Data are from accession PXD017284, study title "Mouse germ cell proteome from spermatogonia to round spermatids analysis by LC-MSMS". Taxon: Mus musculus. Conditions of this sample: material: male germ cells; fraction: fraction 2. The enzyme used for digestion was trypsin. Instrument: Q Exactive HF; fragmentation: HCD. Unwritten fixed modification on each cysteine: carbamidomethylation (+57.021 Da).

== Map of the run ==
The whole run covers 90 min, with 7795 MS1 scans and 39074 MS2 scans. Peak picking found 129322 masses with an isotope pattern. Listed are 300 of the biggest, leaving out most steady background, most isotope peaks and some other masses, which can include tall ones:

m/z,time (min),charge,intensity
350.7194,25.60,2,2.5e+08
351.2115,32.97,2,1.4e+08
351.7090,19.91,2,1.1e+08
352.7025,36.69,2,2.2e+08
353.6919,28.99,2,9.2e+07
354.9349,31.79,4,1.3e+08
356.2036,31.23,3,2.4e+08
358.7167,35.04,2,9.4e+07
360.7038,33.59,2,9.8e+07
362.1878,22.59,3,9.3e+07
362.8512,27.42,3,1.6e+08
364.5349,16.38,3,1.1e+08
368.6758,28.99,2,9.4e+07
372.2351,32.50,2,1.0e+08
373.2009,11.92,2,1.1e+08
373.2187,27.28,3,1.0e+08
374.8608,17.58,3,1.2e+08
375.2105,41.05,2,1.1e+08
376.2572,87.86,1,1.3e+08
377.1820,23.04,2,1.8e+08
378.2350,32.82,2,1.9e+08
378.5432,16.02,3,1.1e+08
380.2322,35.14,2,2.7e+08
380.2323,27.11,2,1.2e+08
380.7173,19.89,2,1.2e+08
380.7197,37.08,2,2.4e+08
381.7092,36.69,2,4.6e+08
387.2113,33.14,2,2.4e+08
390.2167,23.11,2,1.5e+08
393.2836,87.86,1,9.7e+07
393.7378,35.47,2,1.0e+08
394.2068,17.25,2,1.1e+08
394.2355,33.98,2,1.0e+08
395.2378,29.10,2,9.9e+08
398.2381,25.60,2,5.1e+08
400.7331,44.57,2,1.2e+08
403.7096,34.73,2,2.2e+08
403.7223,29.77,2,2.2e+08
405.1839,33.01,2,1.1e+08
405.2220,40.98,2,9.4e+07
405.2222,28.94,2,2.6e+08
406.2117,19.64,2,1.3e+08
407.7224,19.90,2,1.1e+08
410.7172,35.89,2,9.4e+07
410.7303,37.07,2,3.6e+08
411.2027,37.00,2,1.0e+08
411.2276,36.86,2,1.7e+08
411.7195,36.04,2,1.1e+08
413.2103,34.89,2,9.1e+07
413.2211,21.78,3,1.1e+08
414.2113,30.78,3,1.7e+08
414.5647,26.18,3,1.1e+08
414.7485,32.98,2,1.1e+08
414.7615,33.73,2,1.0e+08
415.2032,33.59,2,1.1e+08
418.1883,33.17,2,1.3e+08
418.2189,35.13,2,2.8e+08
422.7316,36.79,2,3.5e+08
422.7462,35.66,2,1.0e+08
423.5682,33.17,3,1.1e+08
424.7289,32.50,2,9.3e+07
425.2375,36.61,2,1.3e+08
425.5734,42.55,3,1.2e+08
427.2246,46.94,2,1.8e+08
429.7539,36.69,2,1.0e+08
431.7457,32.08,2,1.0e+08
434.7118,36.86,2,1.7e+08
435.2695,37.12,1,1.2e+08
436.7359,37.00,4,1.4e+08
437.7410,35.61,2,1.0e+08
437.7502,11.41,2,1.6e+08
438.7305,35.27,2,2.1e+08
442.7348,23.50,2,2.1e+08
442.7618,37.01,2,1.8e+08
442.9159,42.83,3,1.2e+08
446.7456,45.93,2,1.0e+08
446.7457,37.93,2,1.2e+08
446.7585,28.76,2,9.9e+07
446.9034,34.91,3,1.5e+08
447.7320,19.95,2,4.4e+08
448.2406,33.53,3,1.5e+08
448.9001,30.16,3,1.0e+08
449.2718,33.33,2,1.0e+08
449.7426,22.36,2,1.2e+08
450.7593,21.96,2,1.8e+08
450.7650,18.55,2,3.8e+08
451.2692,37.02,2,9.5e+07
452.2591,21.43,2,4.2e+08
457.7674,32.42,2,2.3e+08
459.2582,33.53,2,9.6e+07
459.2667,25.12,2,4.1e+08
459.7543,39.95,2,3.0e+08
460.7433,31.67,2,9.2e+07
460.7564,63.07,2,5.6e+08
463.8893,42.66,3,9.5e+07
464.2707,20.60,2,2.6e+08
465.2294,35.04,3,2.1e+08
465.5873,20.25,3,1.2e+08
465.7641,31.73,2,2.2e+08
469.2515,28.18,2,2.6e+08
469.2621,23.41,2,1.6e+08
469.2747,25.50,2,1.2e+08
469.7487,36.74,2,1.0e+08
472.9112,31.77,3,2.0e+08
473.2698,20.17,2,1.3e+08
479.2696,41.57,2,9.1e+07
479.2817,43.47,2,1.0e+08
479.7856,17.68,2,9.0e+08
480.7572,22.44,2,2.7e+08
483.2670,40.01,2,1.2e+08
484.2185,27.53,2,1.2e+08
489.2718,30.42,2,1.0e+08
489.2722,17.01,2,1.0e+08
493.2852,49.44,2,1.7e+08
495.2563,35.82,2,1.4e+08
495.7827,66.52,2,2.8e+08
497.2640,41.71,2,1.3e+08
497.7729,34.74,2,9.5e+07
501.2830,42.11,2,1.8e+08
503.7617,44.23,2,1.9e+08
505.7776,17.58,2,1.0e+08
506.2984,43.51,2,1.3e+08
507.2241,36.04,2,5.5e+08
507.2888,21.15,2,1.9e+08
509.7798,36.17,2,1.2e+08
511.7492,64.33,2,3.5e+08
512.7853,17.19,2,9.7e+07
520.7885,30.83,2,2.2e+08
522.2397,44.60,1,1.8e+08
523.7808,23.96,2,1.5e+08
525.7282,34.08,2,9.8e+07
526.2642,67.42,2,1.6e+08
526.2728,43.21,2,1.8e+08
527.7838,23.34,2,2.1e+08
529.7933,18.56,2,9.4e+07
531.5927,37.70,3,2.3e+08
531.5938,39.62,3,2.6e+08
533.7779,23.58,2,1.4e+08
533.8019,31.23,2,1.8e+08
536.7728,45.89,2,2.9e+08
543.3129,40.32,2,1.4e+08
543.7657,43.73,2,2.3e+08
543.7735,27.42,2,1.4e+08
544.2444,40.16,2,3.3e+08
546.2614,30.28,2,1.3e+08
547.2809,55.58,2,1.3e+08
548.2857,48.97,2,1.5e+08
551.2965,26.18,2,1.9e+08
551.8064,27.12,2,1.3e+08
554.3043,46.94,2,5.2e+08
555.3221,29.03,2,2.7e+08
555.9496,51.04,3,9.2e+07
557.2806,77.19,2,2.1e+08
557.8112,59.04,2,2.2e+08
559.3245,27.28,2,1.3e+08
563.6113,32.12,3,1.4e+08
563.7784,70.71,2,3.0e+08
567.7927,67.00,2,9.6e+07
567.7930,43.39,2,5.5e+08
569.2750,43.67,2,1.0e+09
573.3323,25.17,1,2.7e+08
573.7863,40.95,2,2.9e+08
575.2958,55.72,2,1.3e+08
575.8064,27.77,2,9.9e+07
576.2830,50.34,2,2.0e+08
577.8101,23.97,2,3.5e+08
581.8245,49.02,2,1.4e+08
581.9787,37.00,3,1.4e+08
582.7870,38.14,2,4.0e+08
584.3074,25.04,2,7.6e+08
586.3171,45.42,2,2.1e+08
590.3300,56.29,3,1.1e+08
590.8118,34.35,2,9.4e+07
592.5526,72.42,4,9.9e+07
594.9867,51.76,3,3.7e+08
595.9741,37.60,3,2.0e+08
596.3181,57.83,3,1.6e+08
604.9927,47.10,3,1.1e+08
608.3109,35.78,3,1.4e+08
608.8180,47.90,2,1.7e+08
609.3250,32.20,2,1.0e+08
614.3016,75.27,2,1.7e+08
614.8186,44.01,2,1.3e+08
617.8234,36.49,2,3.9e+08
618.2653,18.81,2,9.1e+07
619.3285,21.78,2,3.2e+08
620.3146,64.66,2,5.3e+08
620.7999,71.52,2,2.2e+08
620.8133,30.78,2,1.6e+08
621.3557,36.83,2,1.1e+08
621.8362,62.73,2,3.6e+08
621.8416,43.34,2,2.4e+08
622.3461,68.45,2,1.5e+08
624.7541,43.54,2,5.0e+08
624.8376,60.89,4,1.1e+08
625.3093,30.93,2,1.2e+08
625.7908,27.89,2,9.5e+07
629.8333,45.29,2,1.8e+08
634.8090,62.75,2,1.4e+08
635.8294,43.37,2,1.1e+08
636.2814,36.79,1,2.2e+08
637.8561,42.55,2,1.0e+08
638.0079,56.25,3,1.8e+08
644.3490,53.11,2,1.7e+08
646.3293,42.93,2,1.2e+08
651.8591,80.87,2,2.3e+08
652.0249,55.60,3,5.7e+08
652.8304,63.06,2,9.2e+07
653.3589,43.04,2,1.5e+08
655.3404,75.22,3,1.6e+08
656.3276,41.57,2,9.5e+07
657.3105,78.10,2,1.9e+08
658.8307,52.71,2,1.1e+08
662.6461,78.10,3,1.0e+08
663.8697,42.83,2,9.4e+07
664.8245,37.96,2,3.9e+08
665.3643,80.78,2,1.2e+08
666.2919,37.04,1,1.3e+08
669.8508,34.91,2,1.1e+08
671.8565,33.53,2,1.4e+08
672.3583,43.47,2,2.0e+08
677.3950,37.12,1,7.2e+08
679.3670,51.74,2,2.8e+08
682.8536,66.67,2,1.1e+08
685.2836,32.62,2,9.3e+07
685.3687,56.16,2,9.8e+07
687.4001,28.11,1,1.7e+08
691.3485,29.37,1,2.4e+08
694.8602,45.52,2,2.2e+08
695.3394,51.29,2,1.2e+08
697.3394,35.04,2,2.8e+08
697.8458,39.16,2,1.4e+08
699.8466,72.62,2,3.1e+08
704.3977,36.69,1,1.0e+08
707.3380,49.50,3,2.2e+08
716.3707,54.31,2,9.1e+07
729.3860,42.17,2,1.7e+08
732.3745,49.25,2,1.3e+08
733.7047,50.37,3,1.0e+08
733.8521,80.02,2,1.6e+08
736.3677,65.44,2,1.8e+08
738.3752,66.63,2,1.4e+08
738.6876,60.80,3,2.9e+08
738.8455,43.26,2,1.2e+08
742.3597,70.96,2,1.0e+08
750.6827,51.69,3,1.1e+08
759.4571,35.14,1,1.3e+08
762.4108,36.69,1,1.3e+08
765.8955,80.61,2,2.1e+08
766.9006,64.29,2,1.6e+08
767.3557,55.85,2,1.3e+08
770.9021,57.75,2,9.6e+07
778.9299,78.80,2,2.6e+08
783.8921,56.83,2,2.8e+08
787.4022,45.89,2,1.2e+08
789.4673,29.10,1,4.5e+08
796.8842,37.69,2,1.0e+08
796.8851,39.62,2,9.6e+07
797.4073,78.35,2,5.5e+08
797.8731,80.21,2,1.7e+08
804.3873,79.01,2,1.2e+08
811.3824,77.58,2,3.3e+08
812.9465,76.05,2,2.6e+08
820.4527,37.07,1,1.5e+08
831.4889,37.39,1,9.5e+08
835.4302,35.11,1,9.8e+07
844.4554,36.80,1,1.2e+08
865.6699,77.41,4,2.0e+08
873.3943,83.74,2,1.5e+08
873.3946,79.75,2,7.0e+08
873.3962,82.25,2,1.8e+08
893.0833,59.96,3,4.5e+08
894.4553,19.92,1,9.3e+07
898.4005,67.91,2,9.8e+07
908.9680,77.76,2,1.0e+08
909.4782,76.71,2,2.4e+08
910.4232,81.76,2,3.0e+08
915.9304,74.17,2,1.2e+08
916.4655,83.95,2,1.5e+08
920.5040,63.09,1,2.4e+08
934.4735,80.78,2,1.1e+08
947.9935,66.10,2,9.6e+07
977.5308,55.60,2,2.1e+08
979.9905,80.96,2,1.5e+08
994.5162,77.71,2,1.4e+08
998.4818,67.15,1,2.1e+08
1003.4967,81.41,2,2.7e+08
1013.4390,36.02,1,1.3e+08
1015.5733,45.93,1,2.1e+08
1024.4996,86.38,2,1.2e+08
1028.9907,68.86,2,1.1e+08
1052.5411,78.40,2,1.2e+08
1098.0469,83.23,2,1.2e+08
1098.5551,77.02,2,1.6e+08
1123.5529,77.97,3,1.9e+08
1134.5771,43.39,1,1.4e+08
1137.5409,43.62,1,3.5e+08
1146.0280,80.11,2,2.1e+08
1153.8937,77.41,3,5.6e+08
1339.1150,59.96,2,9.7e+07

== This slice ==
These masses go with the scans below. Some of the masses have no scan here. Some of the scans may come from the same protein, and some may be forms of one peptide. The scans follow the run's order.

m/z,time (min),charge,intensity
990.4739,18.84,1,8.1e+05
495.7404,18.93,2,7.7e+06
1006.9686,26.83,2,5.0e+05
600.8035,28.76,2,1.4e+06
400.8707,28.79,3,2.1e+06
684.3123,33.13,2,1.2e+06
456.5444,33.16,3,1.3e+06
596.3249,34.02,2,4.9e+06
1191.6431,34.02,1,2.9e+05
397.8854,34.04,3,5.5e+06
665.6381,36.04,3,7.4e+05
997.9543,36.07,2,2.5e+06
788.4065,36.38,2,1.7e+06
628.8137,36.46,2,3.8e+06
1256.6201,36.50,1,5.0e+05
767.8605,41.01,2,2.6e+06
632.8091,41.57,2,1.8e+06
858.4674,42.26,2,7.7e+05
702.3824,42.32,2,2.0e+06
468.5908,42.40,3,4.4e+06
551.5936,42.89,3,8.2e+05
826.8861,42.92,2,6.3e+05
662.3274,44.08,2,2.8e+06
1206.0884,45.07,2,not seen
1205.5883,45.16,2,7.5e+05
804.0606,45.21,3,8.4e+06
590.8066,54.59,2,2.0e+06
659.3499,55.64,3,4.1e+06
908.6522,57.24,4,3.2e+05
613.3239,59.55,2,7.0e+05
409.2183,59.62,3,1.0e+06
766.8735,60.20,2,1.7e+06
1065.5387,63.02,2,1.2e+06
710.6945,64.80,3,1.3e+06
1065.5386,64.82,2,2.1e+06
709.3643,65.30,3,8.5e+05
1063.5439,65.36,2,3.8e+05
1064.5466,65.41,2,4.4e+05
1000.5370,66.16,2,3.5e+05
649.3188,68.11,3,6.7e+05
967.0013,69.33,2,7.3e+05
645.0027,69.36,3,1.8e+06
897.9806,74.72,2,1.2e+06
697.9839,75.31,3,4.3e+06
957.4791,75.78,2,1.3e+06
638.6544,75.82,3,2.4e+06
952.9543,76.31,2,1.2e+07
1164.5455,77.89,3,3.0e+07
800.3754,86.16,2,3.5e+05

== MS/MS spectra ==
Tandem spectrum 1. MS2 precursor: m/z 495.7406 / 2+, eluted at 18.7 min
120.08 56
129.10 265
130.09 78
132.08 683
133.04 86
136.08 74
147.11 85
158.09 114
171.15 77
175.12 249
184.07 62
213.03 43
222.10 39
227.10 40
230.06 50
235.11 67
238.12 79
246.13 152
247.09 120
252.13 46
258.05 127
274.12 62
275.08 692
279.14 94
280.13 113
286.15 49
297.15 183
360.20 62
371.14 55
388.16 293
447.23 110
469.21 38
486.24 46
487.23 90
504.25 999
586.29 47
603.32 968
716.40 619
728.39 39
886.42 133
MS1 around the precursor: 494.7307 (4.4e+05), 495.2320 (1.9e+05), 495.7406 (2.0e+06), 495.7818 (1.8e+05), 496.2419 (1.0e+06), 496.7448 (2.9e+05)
Potential peptides: {"NCLVGSGQR": "99%"}
Identified fragments: y1 at 175.12; y3 at 360.20; y4 at 447.23; y5 at 504.25; y6 at 603.32; y7 at 716.40; b2 at 275.08; b3 at 388.16; y1-NH3 at 158.09; y2-NH3 at 286.15; y5-H2O at 486.24; y6-NH3 at 586.29; b2-NH3 at 258.05; b3-NH3 at 371.14; a2 at 247.09; internal-CL-CO at 246.13; internal-CL at 274.12; immonium C(cam) at 133.04

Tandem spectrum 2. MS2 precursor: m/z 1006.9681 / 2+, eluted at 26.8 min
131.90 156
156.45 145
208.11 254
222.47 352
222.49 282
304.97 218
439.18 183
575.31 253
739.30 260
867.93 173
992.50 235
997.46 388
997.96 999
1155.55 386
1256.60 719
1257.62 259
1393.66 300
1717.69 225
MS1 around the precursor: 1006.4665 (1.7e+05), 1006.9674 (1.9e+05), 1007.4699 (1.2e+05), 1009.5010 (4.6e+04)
Potential peptides: {"QPETYHTYTTNTPTTTR as its M+1 isotope": "90%"}
Identified fragments: y5 at 575.31; y9 at 992.50; y10 at 1155.55; y11 at 1256.60; y12 at 1393.66; b2-H2O at 208.11; b4-NH3 at 439.18; b6-NH3 at 739.30; precursor-H2O++ at 997.46; precursor-NH3++ at 997.96

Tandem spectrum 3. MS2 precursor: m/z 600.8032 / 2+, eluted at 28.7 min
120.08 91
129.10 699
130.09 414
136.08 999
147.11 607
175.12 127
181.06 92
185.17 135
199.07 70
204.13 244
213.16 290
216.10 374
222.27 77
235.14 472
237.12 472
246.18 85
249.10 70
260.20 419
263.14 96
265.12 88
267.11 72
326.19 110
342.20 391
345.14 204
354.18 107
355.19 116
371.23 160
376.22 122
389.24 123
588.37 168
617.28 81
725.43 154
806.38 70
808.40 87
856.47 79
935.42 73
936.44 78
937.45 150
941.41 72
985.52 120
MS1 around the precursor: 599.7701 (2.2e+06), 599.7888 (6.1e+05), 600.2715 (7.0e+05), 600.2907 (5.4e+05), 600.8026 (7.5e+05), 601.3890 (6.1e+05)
Potential peptides: {"SQEMHSLQLK": "99%"}
Identified fragments: y1 at 147.11; y2 at 260.20; y5 at 588.37; y6 at 725.43; y7 at 856.47; y8 at 985.52; b2 at 216.10; b3 at 345.14; b8 at 941.41; y1-H2O at 129.10; y1-NH3 at 130.09; y3-NH3 at 371.23; b2-NH3 at 199.07

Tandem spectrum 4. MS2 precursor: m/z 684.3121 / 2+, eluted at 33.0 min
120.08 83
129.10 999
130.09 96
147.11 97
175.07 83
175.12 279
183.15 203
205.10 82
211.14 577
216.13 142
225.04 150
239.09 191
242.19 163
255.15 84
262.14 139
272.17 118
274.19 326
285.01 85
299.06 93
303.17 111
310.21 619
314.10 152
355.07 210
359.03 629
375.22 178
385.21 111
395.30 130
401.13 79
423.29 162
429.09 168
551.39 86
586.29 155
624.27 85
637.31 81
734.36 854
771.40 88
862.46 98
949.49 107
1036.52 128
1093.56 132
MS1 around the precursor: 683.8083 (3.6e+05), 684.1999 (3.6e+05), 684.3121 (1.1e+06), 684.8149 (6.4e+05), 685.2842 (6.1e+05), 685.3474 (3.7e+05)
Potential peptides: {"DSESSKPSFMPR": "99%"}
Identified fragments: y1 at 175.12; y2 at 272.17; y5 at 637.31; y6 at 734.36; y7 at 862.46; y8 at 949.49; y9 at 1036.52; y2-NH3 at 255.15; b3-H2O at 314.10; b4-H2O at 401.13; a2 at 175.07; immonium F at 120.08

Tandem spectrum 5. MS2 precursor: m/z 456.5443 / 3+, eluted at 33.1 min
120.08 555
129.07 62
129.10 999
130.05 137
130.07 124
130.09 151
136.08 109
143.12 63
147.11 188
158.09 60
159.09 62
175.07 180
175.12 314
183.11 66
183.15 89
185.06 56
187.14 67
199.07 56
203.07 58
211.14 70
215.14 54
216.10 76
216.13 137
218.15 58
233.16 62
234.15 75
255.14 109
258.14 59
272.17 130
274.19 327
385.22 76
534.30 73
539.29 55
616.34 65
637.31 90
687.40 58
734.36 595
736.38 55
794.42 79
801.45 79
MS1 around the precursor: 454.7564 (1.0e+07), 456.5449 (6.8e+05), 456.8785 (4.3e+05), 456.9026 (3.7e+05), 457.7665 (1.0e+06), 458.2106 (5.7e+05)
Same neutral mass as scan 4, in a different charge state and at about the same time. Recurring here: that scan's y1, y2, y5 and y6.
Potential peptides: {"DSESSKPSFMPR": "90%"}
Identified fragments: y1 at 175.12; y2 at 272.17; y5 at 637.31; y6 at 734.36; b2 at 203.07; y1-NH3 at 158.09; y2-NH3 at 255.14; b2-H2O at 185.06; a2 at 175.07; immonium F at 120.08

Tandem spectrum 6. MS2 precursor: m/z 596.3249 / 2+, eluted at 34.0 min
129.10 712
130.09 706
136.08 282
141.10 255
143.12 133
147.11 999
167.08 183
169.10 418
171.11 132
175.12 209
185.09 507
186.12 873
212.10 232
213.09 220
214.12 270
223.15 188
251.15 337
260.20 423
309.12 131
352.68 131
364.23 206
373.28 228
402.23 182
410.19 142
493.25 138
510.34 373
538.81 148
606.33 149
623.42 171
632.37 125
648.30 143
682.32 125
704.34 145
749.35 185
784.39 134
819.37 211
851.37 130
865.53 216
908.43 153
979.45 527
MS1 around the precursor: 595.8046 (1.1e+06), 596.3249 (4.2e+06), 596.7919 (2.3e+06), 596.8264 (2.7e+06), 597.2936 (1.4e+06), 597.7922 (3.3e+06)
Potential peptides: {"DPNNQLHIIK": "99%"}
Identified fragments: y1 at 147.11; y2 at 260.20; y3 at 373.28; y4 at 510.34; y5 at 623.42; y7 at 865.53; y9++ at 538.81; b2 at 213.09; b6 at 682.32; b7 at 819.37; b7++ at 410.19; y1-H2O at 129.10; y1-NH3 at 130.09; b3-H2O at 309.12; a2 at 185.09; internal-PN at 212.10; internal-LH-CO at 223.15; internal-LH at 251.15; internal-LHI at 364.23; internal-NQLH at 493.25; internal-PNNQLH at 704.34

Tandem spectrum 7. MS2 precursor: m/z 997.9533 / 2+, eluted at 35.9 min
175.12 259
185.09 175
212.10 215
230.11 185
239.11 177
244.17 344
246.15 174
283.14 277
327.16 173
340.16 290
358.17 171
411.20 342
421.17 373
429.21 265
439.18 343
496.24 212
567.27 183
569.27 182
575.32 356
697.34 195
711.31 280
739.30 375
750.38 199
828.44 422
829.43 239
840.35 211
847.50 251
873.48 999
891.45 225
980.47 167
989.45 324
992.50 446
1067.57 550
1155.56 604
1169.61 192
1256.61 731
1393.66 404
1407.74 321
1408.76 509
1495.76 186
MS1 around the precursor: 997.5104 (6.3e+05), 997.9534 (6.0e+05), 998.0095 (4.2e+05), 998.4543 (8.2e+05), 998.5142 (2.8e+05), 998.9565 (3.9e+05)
Potential peptides: {"(-17.03)-QPETYHTYTTNTPTTTR": "99%"}
Identified fragments: y1 at 175.12; y5 at 575.32; y8 at 891.45; y9 at 992.50; y10 at 1155.56; y11 at 1256.61; y12 at 1393.66; y12++ at 697.34; b4 at 439.18; b6 at 739.30; b7 at 840.35; y10-H2O++ at 569.27; b4-H2O at 421.17; a6 at 711.31; precursor-NH3++ at 989.45; internal-HT at 239.11

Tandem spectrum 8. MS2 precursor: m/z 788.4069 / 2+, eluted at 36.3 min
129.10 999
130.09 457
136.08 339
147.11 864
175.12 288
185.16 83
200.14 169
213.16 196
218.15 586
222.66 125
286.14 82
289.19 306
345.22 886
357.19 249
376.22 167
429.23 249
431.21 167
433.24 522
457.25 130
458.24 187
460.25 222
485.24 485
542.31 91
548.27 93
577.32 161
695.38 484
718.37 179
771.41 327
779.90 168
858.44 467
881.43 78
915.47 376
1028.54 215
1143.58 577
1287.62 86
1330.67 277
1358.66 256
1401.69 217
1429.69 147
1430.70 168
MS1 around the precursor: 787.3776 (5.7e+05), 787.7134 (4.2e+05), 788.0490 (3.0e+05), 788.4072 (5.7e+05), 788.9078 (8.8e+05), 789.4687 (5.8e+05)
Potential peptides: {"RAEQPLYGLDGSAAK": "99%"}
Identified fragments: y1 at 147.11; y2 at 218.15; y3 at 289.19; y4 at 376.22; y5 at 433.24; y6 at 548.27; y8 at 718.37; y9 at 881.43; b3 at 357.19; b4 at 485.24; b6 at 695.38; b7 at 858.44; b8 at 915.47; b8++ at 458.24; b9 at 1028.54; b10 at 1143.58; b12 at 1287.62; b13 at 1358.66; b14 at 1429.69; y1-H2O at 129.10; y1-NH3 at 130.09; y2-H2O at 200.14; y13-H2O at 1330.67; y14-H2O at 1401.69; a4 at 457.25; precursor-NH3++ at 779.90; internal-GLD at 286.14; immonium Y at 136.08; b14 iso1 at 1430.70

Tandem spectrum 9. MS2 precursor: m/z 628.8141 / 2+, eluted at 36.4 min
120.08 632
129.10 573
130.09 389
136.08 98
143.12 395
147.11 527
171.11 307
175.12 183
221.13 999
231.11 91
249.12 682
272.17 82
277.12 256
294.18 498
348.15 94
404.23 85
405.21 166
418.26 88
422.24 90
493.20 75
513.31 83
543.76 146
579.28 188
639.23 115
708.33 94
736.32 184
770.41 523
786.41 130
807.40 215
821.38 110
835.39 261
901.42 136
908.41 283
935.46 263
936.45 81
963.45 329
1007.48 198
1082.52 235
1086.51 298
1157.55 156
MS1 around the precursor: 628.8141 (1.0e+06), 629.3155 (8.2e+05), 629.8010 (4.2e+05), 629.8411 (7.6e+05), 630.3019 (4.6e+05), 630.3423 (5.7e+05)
Potential peptides: {"VAGQDGSVVQFK and a sodium ion in place of a proton (+21.982 Da), position not fixed by the fragments": "90%"}
Identified fragments: y1 at 147.11; y2 at 294.18; y3 at 422.24; y10 at 1086.51; y10++ at 543.76; y11 at 1157.55; y11++ at 579.28; b2 at 171.11; b5 at 493.20; b8 at 736.32; b9 at 835.39; b10 at 963.45; y1-H2O at 129.10; y1-NH3 at 130.09; y3-H2O at 404.23; y3-NH3 at 405.21; a2 at 143.12; a8 at 708.33; a9 at 807.40; a10 at 935.46; immonium F at 120.08

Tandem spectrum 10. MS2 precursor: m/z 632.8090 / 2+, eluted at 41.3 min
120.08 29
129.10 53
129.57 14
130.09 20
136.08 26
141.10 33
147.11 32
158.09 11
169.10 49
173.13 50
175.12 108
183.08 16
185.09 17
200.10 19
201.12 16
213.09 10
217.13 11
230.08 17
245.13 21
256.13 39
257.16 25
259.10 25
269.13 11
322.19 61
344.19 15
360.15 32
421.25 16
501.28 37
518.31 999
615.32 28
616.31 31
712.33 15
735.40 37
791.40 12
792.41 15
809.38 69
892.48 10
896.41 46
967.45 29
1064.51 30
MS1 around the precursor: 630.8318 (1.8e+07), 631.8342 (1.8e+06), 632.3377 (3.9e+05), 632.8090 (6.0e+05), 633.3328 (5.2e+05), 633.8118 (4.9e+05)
Potential peptides: {"SLPASPSTSDFR": "99%"}
Identified fragments: y1 at 175.12; y2 at 322.19; y6 at 712.33; y7 at 809.38; y8 at 896.41; y9 at 967.45; b2 at 201.12; y1-NH3 at 158.09; a2 at 173.13; internal-PAS at 256.13; immonium F at 120.08

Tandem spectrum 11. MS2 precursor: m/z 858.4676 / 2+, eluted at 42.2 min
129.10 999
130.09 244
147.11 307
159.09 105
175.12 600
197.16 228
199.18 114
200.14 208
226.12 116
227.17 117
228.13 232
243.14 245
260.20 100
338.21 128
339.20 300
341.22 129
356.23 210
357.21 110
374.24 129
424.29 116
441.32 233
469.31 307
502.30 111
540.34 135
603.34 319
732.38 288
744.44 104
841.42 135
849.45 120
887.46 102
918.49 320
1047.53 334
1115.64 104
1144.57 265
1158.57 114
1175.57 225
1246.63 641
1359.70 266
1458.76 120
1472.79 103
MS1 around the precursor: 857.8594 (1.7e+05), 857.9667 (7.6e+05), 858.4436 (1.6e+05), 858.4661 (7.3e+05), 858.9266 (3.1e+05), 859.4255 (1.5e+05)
Potential peptides: {"KNLLAQESVETQNLK as its M+1 isotope": "99%"}
Identified fragments: y1 at 147.11; y2 at 260.20; y3 at 374.24; y4 at 502.30; y5 at 603.34; y6 at 732.38; y8 at 918.49; y9 at 1047.53; y10 at 1175.57; y11 at 1246.63; y12 at 1359.70; y13 at 1472.79; b2 at 243.14; b3 at 356.23; b4 at 469.31; b5 at 540.34; y1-H2O at 129.10; y1-NH3 at 130.09; y3-NH3 at 357.21; y10-NH3 at 1158.57; b2-NH3 at 226.12; b3-H2O at 338.21; b3-NH3 at 339.20; a4 at 441.32; precursor-NH3++ at 849.45; internal-LL-CO at 199.18; internal-NL-CO at 200.14; internal-LL at 227.17; internal-NL at 228.13; internal-NLL at 341.22

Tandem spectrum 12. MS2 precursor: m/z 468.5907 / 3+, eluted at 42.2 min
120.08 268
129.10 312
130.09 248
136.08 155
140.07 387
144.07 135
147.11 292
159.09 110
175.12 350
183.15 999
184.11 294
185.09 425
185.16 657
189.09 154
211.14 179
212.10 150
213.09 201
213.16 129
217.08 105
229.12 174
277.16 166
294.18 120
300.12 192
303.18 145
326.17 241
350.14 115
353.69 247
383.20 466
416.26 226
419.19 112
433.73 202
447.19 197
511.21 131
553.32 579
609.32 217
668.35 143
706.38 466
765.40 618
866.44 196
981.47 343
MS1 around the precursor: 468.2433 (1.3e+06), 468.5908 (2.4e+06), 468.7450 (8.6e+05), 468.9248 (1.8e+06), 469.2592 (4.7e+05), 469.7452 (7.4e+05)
Potential peptides: {"LVPIDTPDHLQR": "99%"}
Identified fragments: y1 at 175.12; y2 at 303.18; y3 at 416.26; y4 at 553.32; y4++ at 277.16; y5 at 668.35; y6 at 765.40; y6++ at 383.20; y7 at 866.44; y7++ at 433.73; y8 at 981.47; b2 at 213.16; a2 at 185.16; internal-PI-CO at 183.15; internal-PD-CO at 185.09; internal-DT-CO at 189.09; internal-PI at 211.14; internal-PD at 213.09; internal-DT at 217.08; internal-ID at 229.12; internal-PID at 326.17

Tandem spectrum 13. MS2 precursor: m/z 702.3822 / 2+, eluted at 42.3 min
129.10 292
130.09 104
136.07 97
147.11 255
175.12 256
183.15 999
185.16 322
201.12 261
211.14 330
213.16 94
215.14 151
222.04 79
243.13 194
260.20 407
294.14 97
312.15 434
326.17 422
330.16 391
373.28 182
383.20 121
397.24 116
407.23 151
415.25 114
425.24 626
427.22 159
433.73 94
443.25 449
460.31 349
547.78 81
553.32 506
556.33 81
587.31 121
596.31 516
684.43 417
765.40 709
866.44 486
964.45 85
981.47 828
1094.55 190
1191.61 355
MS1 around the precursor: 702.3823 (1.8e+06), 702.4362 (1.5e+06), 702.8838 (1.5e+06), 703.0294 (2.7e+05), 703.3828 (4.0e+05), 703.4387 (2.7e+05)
The same neutral mass as scan 12, in a different charge state and at about the same time. Shared peaks include that scan's b2, y1, y4, y6, y6++, y7, y7++ and y8.
Potential peptides: {"LVPIDTPDHLQR": "99%"}
Identified fragments: y1 at 175.12; y4 at 553.32; y6 at 765.40; y6++ at 383.20; y7 at 866.44; y7++ at 433.73; y8 at 981.47; y9 at 1094.55; y9++ at 547.78; y10 at 1191.61; y10++ at 596.31; b2 at 213.16; y8-NH3 at 964.45; y10-H2O++ at 587.31; a2 at 185.16; internal-IDT-H2O at 312.15; internal-PID at 326.17; internal-IDT at 330.16; internal-VPID at 425.24; internal-PIDT at 427.22

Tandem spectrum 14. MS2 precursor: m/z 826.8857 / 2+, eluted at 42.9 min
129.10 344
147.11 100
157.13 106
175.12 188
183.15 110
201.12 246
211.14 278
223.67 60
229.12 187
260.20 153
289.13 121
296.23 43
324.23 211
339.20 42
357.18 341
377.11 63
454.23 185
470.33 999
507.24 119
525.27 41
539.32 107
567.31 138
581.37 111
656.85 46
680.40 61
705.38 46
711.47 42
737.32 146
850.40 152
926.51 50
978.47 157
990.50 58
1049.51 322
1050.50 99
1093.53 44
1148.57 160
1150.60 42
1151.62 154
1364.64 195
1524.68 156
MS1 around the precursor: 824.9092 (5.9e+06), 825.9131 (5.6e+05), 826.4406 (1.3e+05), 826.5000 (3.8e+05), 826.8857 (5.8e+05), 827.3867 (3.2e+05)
Potential peptides: {"KCSEVAQLTEGMSGR": "99%"}
Identified fragments: y1 at 175.12; y5 at 507.24; y7 at 737.32; y8 at 850.40; y9 at 978.47; y10 at 1049.51; y11 at 1148.57; y13 at 1364.64; y14 at 1524.68; b2 at 289.13; internal-CSE at 377.11

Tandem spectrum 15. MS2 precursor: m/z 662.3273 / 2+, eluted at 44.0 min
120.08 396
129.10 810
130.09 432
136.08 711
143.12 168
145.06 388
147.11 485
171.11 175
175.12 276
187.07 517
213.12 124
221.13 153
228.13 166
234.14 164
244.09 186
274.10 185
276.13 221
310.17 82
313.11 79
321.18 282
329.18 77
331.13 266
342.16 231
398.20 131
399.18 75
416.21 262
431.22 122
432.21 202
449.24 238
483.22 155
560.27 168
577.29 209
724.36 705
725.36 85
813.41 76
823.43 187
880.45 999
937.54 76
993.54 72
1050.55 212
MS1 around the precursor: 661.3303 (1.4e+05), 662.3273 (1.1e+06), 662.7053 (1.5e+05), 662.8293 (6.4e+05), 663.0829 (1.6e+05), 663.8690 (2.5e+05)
Potential peptides: {"SGEGLGVFQQSSK": "99%"}
Identified fragments: y1 at 147.11; y2 at 234.14; y3 at 321.18; y4 at 449.24; y5 at 577.29; y6 at 724.36; y7 at 823.43; y8 at 880.45; y9 at 993.54; y10 at 1050.55; b2 at 145.06; b3 at 274.10; b4 at 331.13; y1-H2O at 129.10; y1-NH3 at 130.09; y4-H2O at 431.22; y4-NH3 at 432.21; y5-NH3 at 560.27; b4-H2O at 313.11; b6-H2O at 483.22; internal-GL-CO at 143.12; internal-GL at 171.11; internal-GE at 187.07; internal-GLG at 228.13; internal-GEG at 244.09; internal-FQ at 276.13; immonium F at 120.08

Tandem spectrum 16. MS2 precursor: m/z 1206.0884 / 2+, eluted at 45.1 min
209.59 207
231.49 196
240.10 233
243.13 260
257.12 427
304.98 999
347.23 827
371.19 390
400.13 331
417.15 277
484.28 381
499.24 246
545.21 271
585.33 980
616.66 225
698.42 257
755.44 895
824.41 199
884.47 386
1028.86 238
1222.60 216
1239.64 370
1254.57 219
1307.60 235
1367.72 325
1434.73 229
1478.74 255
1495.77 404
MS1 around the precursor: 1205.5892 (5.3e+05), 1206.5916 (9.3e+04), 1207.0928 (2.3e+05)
Potential peptides: {"LEQQCQQQQQQVEGLTHSLK as its M+1 isotope": "99%"}
Identified fragments: y3 at 347.23; y4 at 484.28; y5 at 585.33; y6 at 698.42; y7 at 755.44; y8 at 884.47; y11 at 1239.64; y12 at 1367.72; y13 at 1495.77; b2 at 243.13; b3 at 371.19; b4 at 499.24; y13-NH3 at 1478.74; internal-QQ at 257.12; internal-QQC at 417.15; internal-QQCQ at 545.21

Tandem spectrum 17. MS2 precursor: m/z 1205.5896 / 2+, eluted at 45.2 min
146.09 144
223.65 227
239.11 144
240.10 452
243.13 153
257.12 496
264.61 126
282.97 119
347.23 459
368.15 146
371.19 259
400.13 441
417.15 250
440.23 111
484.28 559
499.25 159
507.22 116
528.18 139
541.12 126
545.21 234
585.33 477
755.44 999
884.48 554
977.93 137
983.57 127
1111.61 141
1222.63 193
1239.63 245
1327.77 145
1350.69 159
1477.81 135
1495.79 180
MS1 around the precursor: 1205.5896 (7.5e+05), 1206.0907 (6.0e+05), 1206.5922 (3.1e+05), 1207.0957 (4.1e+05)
Potential peptides: {"LEQQCQQQQQQVEGLTHSLK": "99%"}
Identified fragments: y3 at 347.23; y4 at 484.28; y5 at 585.33; y7 at 755.44; y8 at 884.48; y10 at 1111.61; y13 at 1495.79; b2 at 243.13; b3 at 371.19; b4 at 499.25; y11-NH3 at 1222.63; y12-NH3 at 1350.69; internal-TH at 239.11; internal-QQ at 257.12; internal-QQC at 417.15; internal-QQCQ at 545.21

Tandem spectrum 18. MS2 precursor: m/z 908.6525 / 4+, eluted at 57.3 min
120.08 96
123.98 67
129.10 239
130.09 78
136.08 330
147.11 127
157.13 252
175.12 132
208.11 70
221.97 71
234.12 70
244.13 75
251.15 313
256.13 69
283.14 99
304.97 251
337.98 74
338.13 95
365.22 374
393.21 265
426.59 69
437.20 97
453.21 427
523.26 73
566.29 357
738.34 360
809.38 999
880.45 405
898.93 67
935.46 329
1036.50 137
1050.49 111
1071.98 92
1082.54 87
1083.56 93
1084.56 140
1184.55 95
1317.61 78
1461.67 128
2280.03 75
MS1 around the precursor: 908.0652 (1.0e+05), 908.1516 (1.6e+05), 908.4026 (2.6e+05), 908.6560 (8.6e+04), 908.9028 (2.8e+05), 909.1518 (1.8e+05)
Potential peptides: unknown

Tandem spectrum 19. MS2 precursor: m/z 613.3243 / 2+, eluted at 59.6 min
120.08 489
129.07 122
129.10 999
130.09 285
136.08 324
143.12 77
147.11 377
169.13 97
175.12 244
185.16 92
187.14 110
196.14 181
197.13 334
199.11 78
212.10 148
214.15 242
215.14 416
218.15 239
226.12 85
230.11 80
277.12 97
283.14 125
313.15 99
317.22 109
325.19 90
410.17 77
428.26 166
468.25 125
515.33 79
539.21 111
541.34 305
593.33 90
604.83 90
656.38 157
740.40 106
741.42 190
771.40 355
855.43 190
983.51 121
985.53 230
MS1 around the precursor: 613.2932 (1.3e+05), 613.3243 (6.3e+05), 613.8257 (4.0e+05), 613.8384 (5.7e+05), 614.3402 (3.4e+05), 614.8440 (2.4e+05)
Potential peptides: {"EIKDFFEVAK": "99%"}
Identified fragments: y1 at 147.11; y2 at 218.15; y3 at 317.22; y5 at 593.33; y6 at 740.40; y7 at 855.43; y8 at 983.51; y1-H2O at 129.10; y1-NH3 at 130.09; b4-H2O at 468.25; a2 at 215.14; internal-DFF at 410.17; immonium F at 120.08

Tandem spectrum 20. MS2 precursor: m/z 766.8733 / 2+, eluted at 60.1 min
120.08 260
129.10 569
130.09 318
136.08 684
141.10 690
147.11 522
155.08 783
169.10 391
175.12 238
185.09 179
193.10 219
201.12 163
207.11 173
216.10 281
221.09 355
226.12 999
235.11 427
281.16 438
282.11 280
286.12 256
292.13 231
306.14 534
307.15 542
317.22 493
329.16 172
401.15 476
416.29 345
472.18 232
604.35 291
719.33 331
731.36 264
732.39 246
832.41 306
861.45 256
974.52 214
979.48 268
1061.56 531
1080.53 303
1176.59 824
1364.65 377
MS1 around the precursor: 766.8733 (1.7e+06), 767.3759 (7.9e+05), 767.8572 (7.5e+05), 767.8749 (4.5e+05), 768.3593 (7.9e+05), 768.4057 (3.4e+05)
Potential peptides: {"APGMN(+0.98)SLEQGMVGLK": "99%"}
Identified fragments: y1 at 147.11; y3 at 317.22; y4 at 416.29; y8 at 861.45; y9 at 974.52; y10 at 1061.56; y11 at 1176.59; y13 at 1364.65; y14++ at 731.36; b2 at 169.10; b3 at 226.12; b5 at 472.18; y1-H2O at 129.10; y1-NH3 at 130.09; a2 at 141.10; internal-PG at 155.08; internal-SL at 201.12; internal-PGM at 286.12; internal-PGMN(+0.98) at 401.15

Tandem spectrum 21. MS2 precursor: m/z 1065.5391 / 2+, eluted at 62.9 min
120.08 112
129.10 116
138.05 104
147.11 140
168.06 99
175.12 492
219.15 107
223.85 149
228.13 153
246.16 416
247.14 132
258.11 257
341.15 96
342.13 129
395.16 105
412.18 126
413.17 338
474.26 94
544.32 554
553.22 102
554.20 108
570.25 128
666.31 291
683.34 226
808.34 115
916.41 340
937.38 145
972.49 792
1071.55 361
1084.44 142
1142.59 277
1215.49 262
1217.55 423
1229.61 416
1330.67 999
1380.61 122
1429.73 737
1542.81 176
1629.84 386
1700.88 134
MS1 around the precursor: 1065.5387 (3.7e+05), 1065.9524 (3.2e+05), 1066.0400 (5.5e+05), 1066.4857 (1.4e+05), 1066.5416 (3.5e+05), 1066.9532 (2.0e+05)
Potential peptides: {"QETAASLVTSAVGQQN(+0.98)GNVVR": "98%"}
Identified fragments: y1 at 175.12; y5 at 544.32; y9 at 972.49; y10 at 1071.55; y11 at 1142.59; y12 at 1229.61; y13 at 1330.67; y14 at 1429.73; y15 at 1542.81; y16 at 1629.84; y17 at 1700.88; b2 at 258.11; b3-H2O at 341.15; b3-NH3 at 342.13; b4-H2O at 412.18; b4-NH3 at 413.17; b6-H2O at 570.25; b7-H2O at 683.34; internal-AVG at 228.13

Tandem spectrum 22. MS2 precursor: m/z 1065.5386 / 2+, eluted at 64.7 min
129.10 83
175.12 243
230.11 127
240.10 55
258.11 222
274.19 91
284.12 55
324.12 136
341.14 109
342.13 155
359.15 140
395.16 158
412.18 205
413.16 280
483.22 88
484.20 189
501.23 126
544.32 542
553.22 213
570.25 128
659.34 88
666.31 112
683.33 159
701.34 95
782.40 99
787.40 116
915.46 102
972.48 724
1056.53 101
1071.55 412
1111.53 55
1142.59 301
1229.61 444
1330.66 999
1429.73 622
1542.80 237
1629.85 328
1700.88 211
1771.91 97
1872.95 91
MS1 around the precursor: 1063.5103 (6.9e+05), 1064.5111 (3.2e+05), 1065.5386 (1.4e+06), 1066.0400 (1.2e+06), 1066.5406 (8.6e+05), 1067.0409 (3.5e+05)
The same precursor as scan 21, but 2 min later. The peaks in common include that scan's y10, y11, y12, y13, y14, y15, y16 and y17.
Potential peptides: {"QETAASLVTSAVGQQN(+0.98)GNVVR": "99%"}
Identified fragments: y1 at 175.12; y2 at 274.19; y5 at 544.32; y6 at 659.34; y7 at 787.40; y8 at 915.46; y9 at 972.48; y10 at 1071.55; y11 at 1142.59; y12 at 1229.61; y13 at 1330.66; y14 at 1429.73; y15 at 1542.80; y16 at 1629.85; y17 at 1700.88; y18 at 1771.91; y19 at 1872.95; b2 at 258.11; b3 at 359.15; b5 at 501.23; b7 at 701.34; b2-H2O at 240.10; b3-H2O at 341.14; b3-NH3 at 342.13; b4-H2O at 412.18; b4-NH3 at 413.16; b5-H2O at 483.22; b5-NH3 at 484.20; b6-H2O at 570.25; b7-H2O at 683.33; b8-H2O at 782.40; a2 at 230.11; precursor-H2O++ at 1056.53

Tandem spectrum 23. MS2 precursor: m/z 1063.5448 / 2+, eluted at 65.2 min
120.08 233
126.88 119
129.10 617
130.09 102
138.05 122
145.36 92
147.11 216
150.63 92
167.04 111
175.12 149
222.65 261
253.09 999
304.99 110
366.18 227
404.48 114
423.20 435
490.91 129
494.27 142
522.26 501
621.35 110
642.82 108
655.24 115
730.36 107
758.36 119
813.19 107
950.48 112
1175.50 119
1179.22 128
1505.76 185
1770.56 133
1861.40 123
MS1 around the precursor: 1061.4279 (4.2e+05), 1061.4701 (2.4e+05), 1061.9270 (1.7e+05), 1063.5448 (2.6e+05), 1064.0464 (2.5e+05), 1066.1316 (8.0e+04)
Potential peptides: {"DHLGVVGLEQQEGSAAGFIAK": "90%"}
Identified fragments: y1 at 147.11; y10 at 950.48; y15 at 1505.76; b2 at 253.09; b3 at 366.18; b4 at 423.20; b5 at 522.26; b6 at 621.35; y1-H2O at 129.10; y1-NH3 at 130.09; a5 at 494.27; immonium F at 120.08

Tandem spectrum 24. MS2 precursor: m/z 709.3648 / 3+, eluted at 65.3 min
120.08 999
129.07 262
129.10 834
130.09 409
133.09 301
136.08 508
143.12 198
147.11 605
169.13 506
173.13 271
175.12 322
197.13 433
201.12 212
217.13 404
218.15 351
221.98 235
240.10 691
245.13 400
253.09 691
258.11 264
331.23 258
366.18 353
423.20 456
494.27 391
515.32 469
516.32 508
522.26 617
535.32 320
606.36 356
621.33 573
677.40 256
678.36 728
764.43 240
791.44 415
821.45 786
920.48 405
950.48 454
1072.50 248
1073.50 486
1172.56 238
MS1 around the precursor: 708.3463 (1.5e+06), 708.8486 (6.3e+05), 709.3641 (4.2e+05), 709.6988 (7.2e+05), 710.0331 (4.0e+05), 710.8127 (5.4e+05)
Same neutral mass as scan 23, in a different charge state and at about the same time. The peaks in common include that scan's b2, b3, b4, b5, b6, y1 and y10.
Potential peptides: {"DHLGVVGLEQQEGSAAGFIAK": "99%"}
Identified fragments: y1 at 147.11; y2 at 218.15; y3 at 331.23; y5 at 535.32; y6 at 606.36; y7 at 677.40; y8 at 764.43; y9 at 821.45; y10 at 950.48; b2 at 253.09; b3 at 366.18; b4 at 423.20; b5 at 522.26; b6 at 621.33; b7 at 678.36; b8 at 791.44; b9 at 920.48; y1-H2O at 129.10; y1-NH3 at 130.09; y2-NH3 at 201.12; a5 at 494.27; internal-AG at 129.07; internal-EQ-H2O at 240.10; internal-EQ at 258.11; immonium F at 120.08

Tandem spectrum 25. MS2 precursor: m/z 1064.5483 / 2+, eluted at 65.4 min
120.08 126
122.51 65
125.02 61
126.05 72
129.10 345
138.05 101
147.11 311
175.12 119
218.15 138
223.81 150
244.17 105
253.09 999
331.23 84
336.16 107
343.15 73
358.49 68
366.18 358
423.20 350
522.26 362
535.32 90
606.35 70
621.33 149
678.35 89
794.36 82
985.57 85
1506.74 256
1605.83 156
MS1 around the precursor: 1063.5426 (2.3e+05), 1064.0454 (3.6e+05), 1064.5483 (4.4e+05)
Potential peptides: {"DHLGVVGLEQQEGSAAGFIAK as its M+2 isotope": "90%"}
Identified fragments: y1 at 147.11; y2 at 218.15; y3 at 331.23; y5 at 535.32; y6 at 606.35; b2 at 253.09; b3 at 366.18; b4 at 423.20; b5 at 522.26; b6 at 621.33; b7 at 678.35; y1-H2O at 129.10; immonium F at 120.08

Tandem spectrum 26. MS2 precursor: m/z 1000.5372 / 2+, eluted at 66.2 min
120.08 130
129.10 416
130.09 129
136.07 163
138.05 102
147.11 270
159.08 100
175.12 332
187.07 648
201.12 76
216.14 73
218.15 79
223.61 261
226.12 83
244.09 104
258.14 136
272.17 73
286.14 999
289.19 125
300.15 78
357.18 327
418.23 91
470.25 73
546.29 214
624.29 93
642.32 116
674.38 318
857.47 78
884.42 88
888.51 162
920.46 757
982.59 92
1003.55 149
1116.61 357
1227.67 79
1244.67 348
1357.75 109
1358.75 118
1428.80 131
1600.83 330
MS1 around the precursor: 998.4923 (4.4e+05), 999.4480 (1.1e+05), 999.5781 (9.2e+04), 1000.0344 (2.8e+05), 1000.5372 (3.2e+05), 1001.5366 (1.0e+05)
Potential peptides: {"GEVLGDALQLDTLKQEAAK as its M+1 isotope": "99%"}
Identified fragments: y1 at 147.11; y2 at 218.15; y3 at 289.19; y4 at 418.23; y5 at 546.29; y6 at 674.38; y8 at 888.51; y9 at 1003.55; y10 at 1116.61; y11 at 1244.67; y12 at 1357.75; y13 at 1428.80; y15 at 1600.83; y16++ at 857.47; b2 at 187.07; b3 at 286.14; b7 at 642.32; y1-H2O at 129.10; y1-NH3 at 130.09; y2-NH3 at 201.12; y11-NH3 at 1227.67; b7-H2O at 624.29; a2 at 159.08; a3 at 258.14; internal-GDA at 244.09; internal-DAL at 300.15; internal-QLD at 357.18; y12 iso1 at 1358.75

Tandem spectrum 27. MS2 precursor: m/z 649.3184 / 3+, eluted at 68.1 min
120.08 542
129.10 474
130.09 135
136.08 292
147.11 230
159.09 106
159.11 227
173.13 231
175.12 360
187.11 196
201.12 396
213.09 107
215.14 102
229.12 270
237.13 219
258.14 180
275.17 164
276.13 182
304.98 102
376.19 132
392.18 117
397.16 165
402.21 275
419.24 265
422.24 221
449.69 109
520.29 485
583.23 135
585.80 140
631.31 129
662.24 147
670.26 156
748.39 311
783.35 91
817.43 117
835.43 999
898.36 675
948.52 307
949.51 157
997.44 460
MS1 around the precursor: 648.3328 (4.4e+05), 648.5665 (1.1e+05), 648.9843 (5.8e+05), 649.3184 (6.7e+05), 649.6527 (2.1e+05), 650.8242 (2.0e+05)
Potential peptides: unidentified

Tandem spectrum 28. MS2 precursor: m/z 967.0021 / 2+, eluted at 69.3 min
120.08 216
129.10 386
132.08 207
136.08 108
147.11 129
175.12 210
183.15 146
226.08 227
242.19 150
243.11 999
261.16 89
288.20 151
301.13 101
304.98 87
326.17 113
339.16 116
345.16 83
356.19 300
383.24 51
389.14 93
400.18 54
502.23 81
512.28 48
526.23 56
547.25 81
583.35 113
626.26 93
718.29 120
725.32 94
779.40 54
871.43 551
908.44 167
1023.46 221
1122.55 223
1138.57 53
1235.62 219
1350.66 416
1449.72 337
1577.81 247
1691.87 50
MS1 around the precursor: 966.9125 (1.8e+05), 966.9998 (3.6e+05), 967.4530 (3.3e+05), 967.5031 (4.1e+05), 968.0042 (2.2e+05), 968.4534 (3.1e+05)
Potential peptides: {"NQIKVDLVDENFTELR": "99%"}
Identified fragments: y1 at 175.12; y2 at 288.20; y6 at 779.40; y7 at 908.44; y8 at 1023.46; y9 at 1122.55; y10 at 1235.62; y11 at 1350.66; y12 at 1449.72; y13 at 1577.81; b2 at 243.11; b3 at 356.19; b5 at 583.35; b2-NH3 at 226.08; b3-NH3 at 339.16; b15-NH3++ at 871.43; internal-IK at 242.19; immonium F at 120.08

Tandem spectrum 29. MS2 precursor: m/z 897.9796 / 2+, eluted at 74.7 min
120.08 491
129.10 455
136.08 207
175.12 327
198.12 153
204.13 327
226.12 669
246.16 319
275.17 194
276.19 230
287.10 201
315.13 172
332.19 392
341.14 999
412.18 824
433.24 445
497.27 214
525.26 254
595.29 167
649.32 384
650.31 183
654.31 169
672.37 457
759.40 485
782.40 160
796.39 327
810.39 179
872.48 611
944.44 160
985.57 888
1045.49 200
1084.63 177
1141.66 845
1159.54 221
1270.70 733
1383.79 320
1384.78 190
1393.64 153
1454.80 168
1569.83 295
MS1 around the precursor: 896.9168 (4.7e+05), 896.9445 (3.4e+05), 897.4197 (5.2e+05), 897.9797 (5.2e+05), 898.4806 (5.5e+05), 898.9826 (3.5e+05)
Potential peptides: {"PQDALEGVILSPSLEAR": "99%"}
Identified fragments: y1 at 175.12; y2 at 246.16; y6 at 672.37; y7 at 759.40; y8 at 872.48; y9 at 985.57; y10 at 1084.63; y11 at 1141.66; y12 at 1270.70; y13 at 1383.79; y14 at 1454.80; y15 at 1569.83; b2 at 226.12; b3 at 341.14; b4 at 412.18; b5 at 525.26; b6 at 654.31; b8 at 810.39; a2 at 198.12; a5 at 497.27; a8 at 782.40; internal-QDA at 315.13

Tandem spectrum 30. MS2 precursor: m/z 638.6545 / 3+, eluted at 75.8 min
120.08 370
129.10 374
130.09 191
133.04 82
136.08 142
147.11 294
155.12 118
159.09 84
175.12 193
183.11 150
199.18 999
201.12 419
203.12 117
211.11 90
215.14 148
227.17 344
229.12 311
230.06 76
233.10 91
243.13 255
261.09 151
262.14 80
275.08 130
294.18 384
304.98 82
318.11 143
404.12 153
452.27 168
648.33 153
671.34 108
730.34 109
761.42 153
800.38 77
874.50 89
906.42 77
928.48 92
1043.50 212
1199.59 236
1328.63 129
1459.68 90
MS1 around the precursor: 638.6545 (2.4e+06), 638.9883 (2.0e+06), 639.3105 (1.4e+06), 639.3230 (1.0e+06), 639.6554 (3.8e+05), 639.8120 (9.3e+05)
Potential peptides: {"LLEVMEGVDKETFEFK": "99%"}
Identified fragments: y1 at 147.11; y2 at 294.18; y5 at 671.34; y6 at 800.38; y7 at 928.48; y8 at 1043.50; y10 at 1199.59; y11 at 1328.63; y12 at 1459.68; y12++ at 730.34; b2 at 227.17; y1-H2O at 129.10; y1-NH3 at 130.09; a2 at 199.18; internal-EV-CO at 201.12; internal-EV-H2O at 211.11; internal-LE-CO at 215.14; internal-EV at 229.12; internal-ME-CO at 233.10; internal-LE at 243.13; internal-ME at 261.09; internal-MEG at 318.11; immonium F at 120.08
Another precursor seems to contribute: CNEIISWLDK, 2+, precursor 639.31. Ions: y2 at 262.14; b2 at 275.08; b3 at 404.12; y5 at 648.33; y6 at 761.42; y7 at 874.50

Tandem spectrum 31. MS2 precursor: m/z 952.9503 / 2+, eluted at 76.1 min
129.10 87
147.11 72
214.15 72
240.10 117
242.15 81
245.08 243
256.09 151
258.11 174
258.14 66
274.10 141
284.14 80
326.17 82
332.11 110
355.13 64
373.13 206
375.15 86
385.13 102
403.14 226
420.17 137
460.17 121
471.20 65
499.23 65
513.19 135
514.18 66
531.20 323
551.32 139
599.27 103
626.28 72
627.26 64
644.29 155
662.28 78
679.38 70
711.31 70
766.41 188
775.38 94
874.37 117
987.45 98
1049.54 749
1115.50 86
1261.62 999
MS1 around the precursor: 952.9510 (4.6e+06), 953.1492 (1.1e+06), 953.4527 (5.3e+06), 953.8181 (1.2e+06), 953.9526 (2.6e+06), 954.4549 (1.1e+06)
Potential peptides: {"ASDEQIPDPWSQYLQK": "99%"}
Identified fragments: y1 at 147.11; y4 at 551.32; y5 at 679.38; y6 at 766.41; y8 at 1049.54; y10 at 1261.62; b3 at 274.10; b4 at 403.14; b5 at 531.20; b6 at 644.29; y1-H2O at 129.10; y2-NH3 at 258.14; b3-H2O at 256.09; b4-H2O at 385.13; b5-H2O at 513.19; b5-NH3 at 514.18; b6-H2O at 626.28; b6-NH3 at 627.26; a4 at 375.15; internal-QI-CO at 214.15; internal-EQ-H2O at 240.10; internal-QI at 242.15; internal-DE at 245.08; internal-EQ at 258.11; internal-PW at 284.14; internal-IPD at 326.17; internal-SDE at 332.11; internal-DEQ-H2O at 355.13; internal-DEQ at 373.13; internal-SDEQ at 460.17; internal-PWSQ at 499.23; internal-PDPWSQ at 711.31; internal-PWSQYL at 775.38

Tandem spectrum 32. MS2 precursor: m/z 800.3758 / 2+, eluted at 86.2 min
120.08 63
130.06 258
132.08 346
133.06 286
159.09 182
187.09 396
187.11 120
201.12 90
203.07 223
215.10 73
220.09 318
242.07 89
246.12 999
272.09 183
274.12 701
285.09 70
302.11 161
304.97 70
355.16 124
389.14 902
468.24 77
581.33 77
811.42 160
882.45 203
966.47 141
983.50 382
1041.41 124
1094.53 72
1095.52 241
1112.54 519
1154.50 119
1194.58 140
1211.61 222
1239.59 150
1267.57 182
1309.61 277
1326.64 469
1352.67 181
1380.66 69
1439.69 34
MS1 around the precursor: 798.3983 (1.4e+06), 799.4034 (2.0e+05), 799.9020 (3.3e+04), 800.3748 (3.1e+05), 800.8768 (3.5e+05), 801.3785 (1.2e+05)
Potential peptides: {"SWDVETATELLLSN + a sodium ion in place of a proton (+21.982 Da) (site open)": "90%"}
Identified fragments: y1 at 133.06; y2 at 220.09; y7 at 811.42; y8 at 882.45; y9 at 983.50; y10 at 1112.54; y11 at 1211.61; y12 at 1326.64; b2 at 274.12; b3 at 389.14; b9 at 1041.41; b10 at 1154.50; b11 at 1267.57; b12 at 1380.66; y2-NH3 at 203.07; y9-NH3 at 966.47; y10-H2O at 1094.53; y10-NH3 at 1095.52; y11-NH3 at 1194.58; y12-NH3 at 1309.61; a2 at 246.12; a11 at 1239.59; a12 at 1352.67; internal-DV-CO at 187.11; internal-LS at 201.12; internal-DV at 215.10; internal-WD at 302.11; immonium W at 159.09

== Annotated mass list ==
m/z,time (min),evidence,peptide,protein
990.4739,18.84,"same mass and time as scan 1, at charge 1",NCLVGSGQR,Eif2b3
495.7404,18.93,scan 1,NCLVGSGQR,Eif2b3
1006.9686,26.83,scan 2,QPETYHTYTTNTPTTTR as its M+1 isotope,Hcfc1
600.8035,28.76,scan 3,SQEMHSLQLK,Trappc8
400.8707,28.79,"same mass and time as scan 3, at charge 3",SQEMHSLQLK,Trappc8
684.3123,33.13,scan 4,DSESSKPSFMPR,Hectd3
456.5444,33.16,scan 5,DSESSKPSFMPR,Hectd3
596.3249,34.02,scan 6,DPNNQLHIIK,Trappc8
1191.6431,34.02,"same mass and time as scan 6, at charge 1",DPNNQLHIIK,Trappc8
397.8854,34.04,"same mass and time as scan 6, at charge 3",DPNNQLHIIK,Trappc8
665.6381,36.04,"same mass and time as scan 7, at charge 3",(-17.03)-QPETYHTYTTNTPTTTR,Hcfc1
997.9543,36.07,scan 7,(-17.03)-QPETYHTYTTNTPTTTR,Hcfc1
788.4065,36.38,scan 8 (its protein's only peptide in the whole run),RAEQPLYGLDGSAAK,Tlk2 (rests on one peptide)
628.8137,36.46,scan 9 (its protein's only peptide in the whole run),"VAGQDGSVVQFK, carrying a sodium ion in place of a proton (+21.982 Da) at an undetermined site",Sumo3 (or a close relative) (rests on one peptide)
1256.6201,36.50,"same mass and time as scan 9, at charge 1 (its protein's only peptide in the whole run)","VAGQDGSVVQFK plus a sodium ion in place of a proton (+21.982 Da), site not determined",Sumo3 (or a close relative) (rests on one peptide)
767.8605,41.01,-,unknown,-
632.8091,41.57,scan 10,SLPASPSTSDFR,Ssx2ip
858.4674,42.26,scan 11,KNLLAQESVETQNLK as its M+1 isotope,Ssx2ip
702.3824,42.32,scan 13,LVPIDTPDHLQR,Hectd3
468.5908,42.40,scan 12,LVPIDTPDHLQR,Hectd3
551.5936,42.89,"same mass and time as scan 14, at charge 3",KCSEVAQLTEGMSGR,Atad3a
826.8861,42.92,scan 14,KCSEVAQLTEGMSGR,Atad3a
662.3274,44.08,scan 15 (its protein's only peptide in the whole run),SGEGLGVFQQSSK,Slc15a4 (rests on one peptide)
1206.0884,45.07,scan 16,LEQQCQQQQQQVEGLTHSLK as its M+1 isotope,Numa1
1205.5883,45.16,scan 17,LEQQCQQQQQQVEGLTHSLK,Numa1
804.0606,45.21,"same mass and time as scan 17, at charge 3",LEQQCQQQQQQVEGLTHSLK,Numa1
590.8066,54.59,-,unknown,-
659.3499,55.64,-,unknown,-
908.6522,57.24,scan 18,unknown,-
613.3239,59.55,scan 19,EIKDFFEVAK,Exoc1
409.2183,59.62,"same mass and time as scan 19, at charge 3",EIKDFFEVAK,Exoc1
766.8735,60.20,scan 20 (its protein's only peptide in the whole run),APGMN(+0.98)SLEQGMVGLK,Ythdf1 (rests on one peptide)
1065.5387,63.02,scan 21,QETAASLVTSAVGQQN(+0.98)GNVVR,Hcfc1
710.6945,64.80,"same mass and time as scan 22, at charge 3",QETAASLVTSAVGQQN(+0.98)GNVVR,Hcfc1
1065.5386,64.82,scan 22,QETAASLVTSAVGQQN(+0.98)GNVVR,Hcfc1
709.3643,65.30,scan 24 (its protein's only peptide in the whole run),DHLGVVGLEQQEGSAAGFIAK,Cep78 (rests on one peptide)
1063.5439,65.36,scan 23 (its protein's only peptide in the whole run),DHLGVVGLEQQEGSAAGFIAK,Cep78 (rests on one peptide)
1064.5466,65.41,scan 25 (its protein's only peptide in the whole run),DHLGVVGLEQQEGSAAGFIAK as its M+2 isotope,Cep78 (rests on one peptide)
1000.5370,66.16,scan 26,GEVLGDALQLDTLKQEAAK as its M+1 isotope,Numa1
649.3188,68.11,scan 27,unknown,-
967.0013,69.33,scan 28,NQIKVDLVDENFTELR,Ube2k
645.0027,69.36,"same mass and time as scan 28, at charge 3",NQIKVDLVDENFTELR,Ube2k
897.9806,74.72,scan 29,PQDALEGVILSPSLEAR,Atad3a
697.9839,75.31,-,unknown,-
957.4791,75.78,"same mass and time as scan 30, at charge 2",LLEVMEGVDKETFEFK,Hectd3
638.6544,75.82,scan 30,LLEVMEGVDKETFEFK,Hectd3
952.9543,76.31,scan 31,ASDEQIPDPWSQYLQK,Trappc8
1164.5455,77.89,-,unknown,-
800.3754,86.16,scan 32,SWDVETATELLLSN with a sodium ion in place of a proton (+21.982 Da) (unlocalised),Ube2k

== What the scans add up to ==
- Scans 2, 7, 21 and 22: 2 peptides of Host cell factor 1 (Hcfc1, Q61191). These scans cover residues 1053-1073 and 1232-1248 of its 2045 residues.
- Scans 3, 6 and 31: 3 peptides of Trafficking protein particle complex 8 (Trappc8, A0A286YCX6). These scans cover residues 57-66, 236-251 and 1384-1393 of its 1437 residues.
- Scans 4, 5, 12, 13 and 30: 3 peptides of E3 ubiquitin-protein ligase HECTD3 (Hectd3, Q3U487). These scans cover residues 152-163, 462-473 and 648-663 of its 861 residues.
- Scans 10 and 11: 2 peptides of Afadin- and alpha-actinin-binding protein (Ssx2ip, Q8VC66). These scans cover residues 112-126 and 537-548 of its 615 residues.
- Scans 14 and 29: 2 peptides of ATPase family AAA domain-containing protein 3A (Atad3a, Q925I1). These scans cover residues 310-326 and 513-527 of its 591 residues.
- Scans 16, 17 and 26: 2 peptides of Nuclear mitotic apparatus protein 1 (Numa1, E9Q7G0). These scans cover residues 404-422 and 1128-1147 of its 2094 residues.
- Scans 28 and 32: 2 peptides of Ubiquitin-conjugating enzyme E2 K (Ube2k, P61087). These scans cover residues 25-40 and 187-200 of its 200 residues.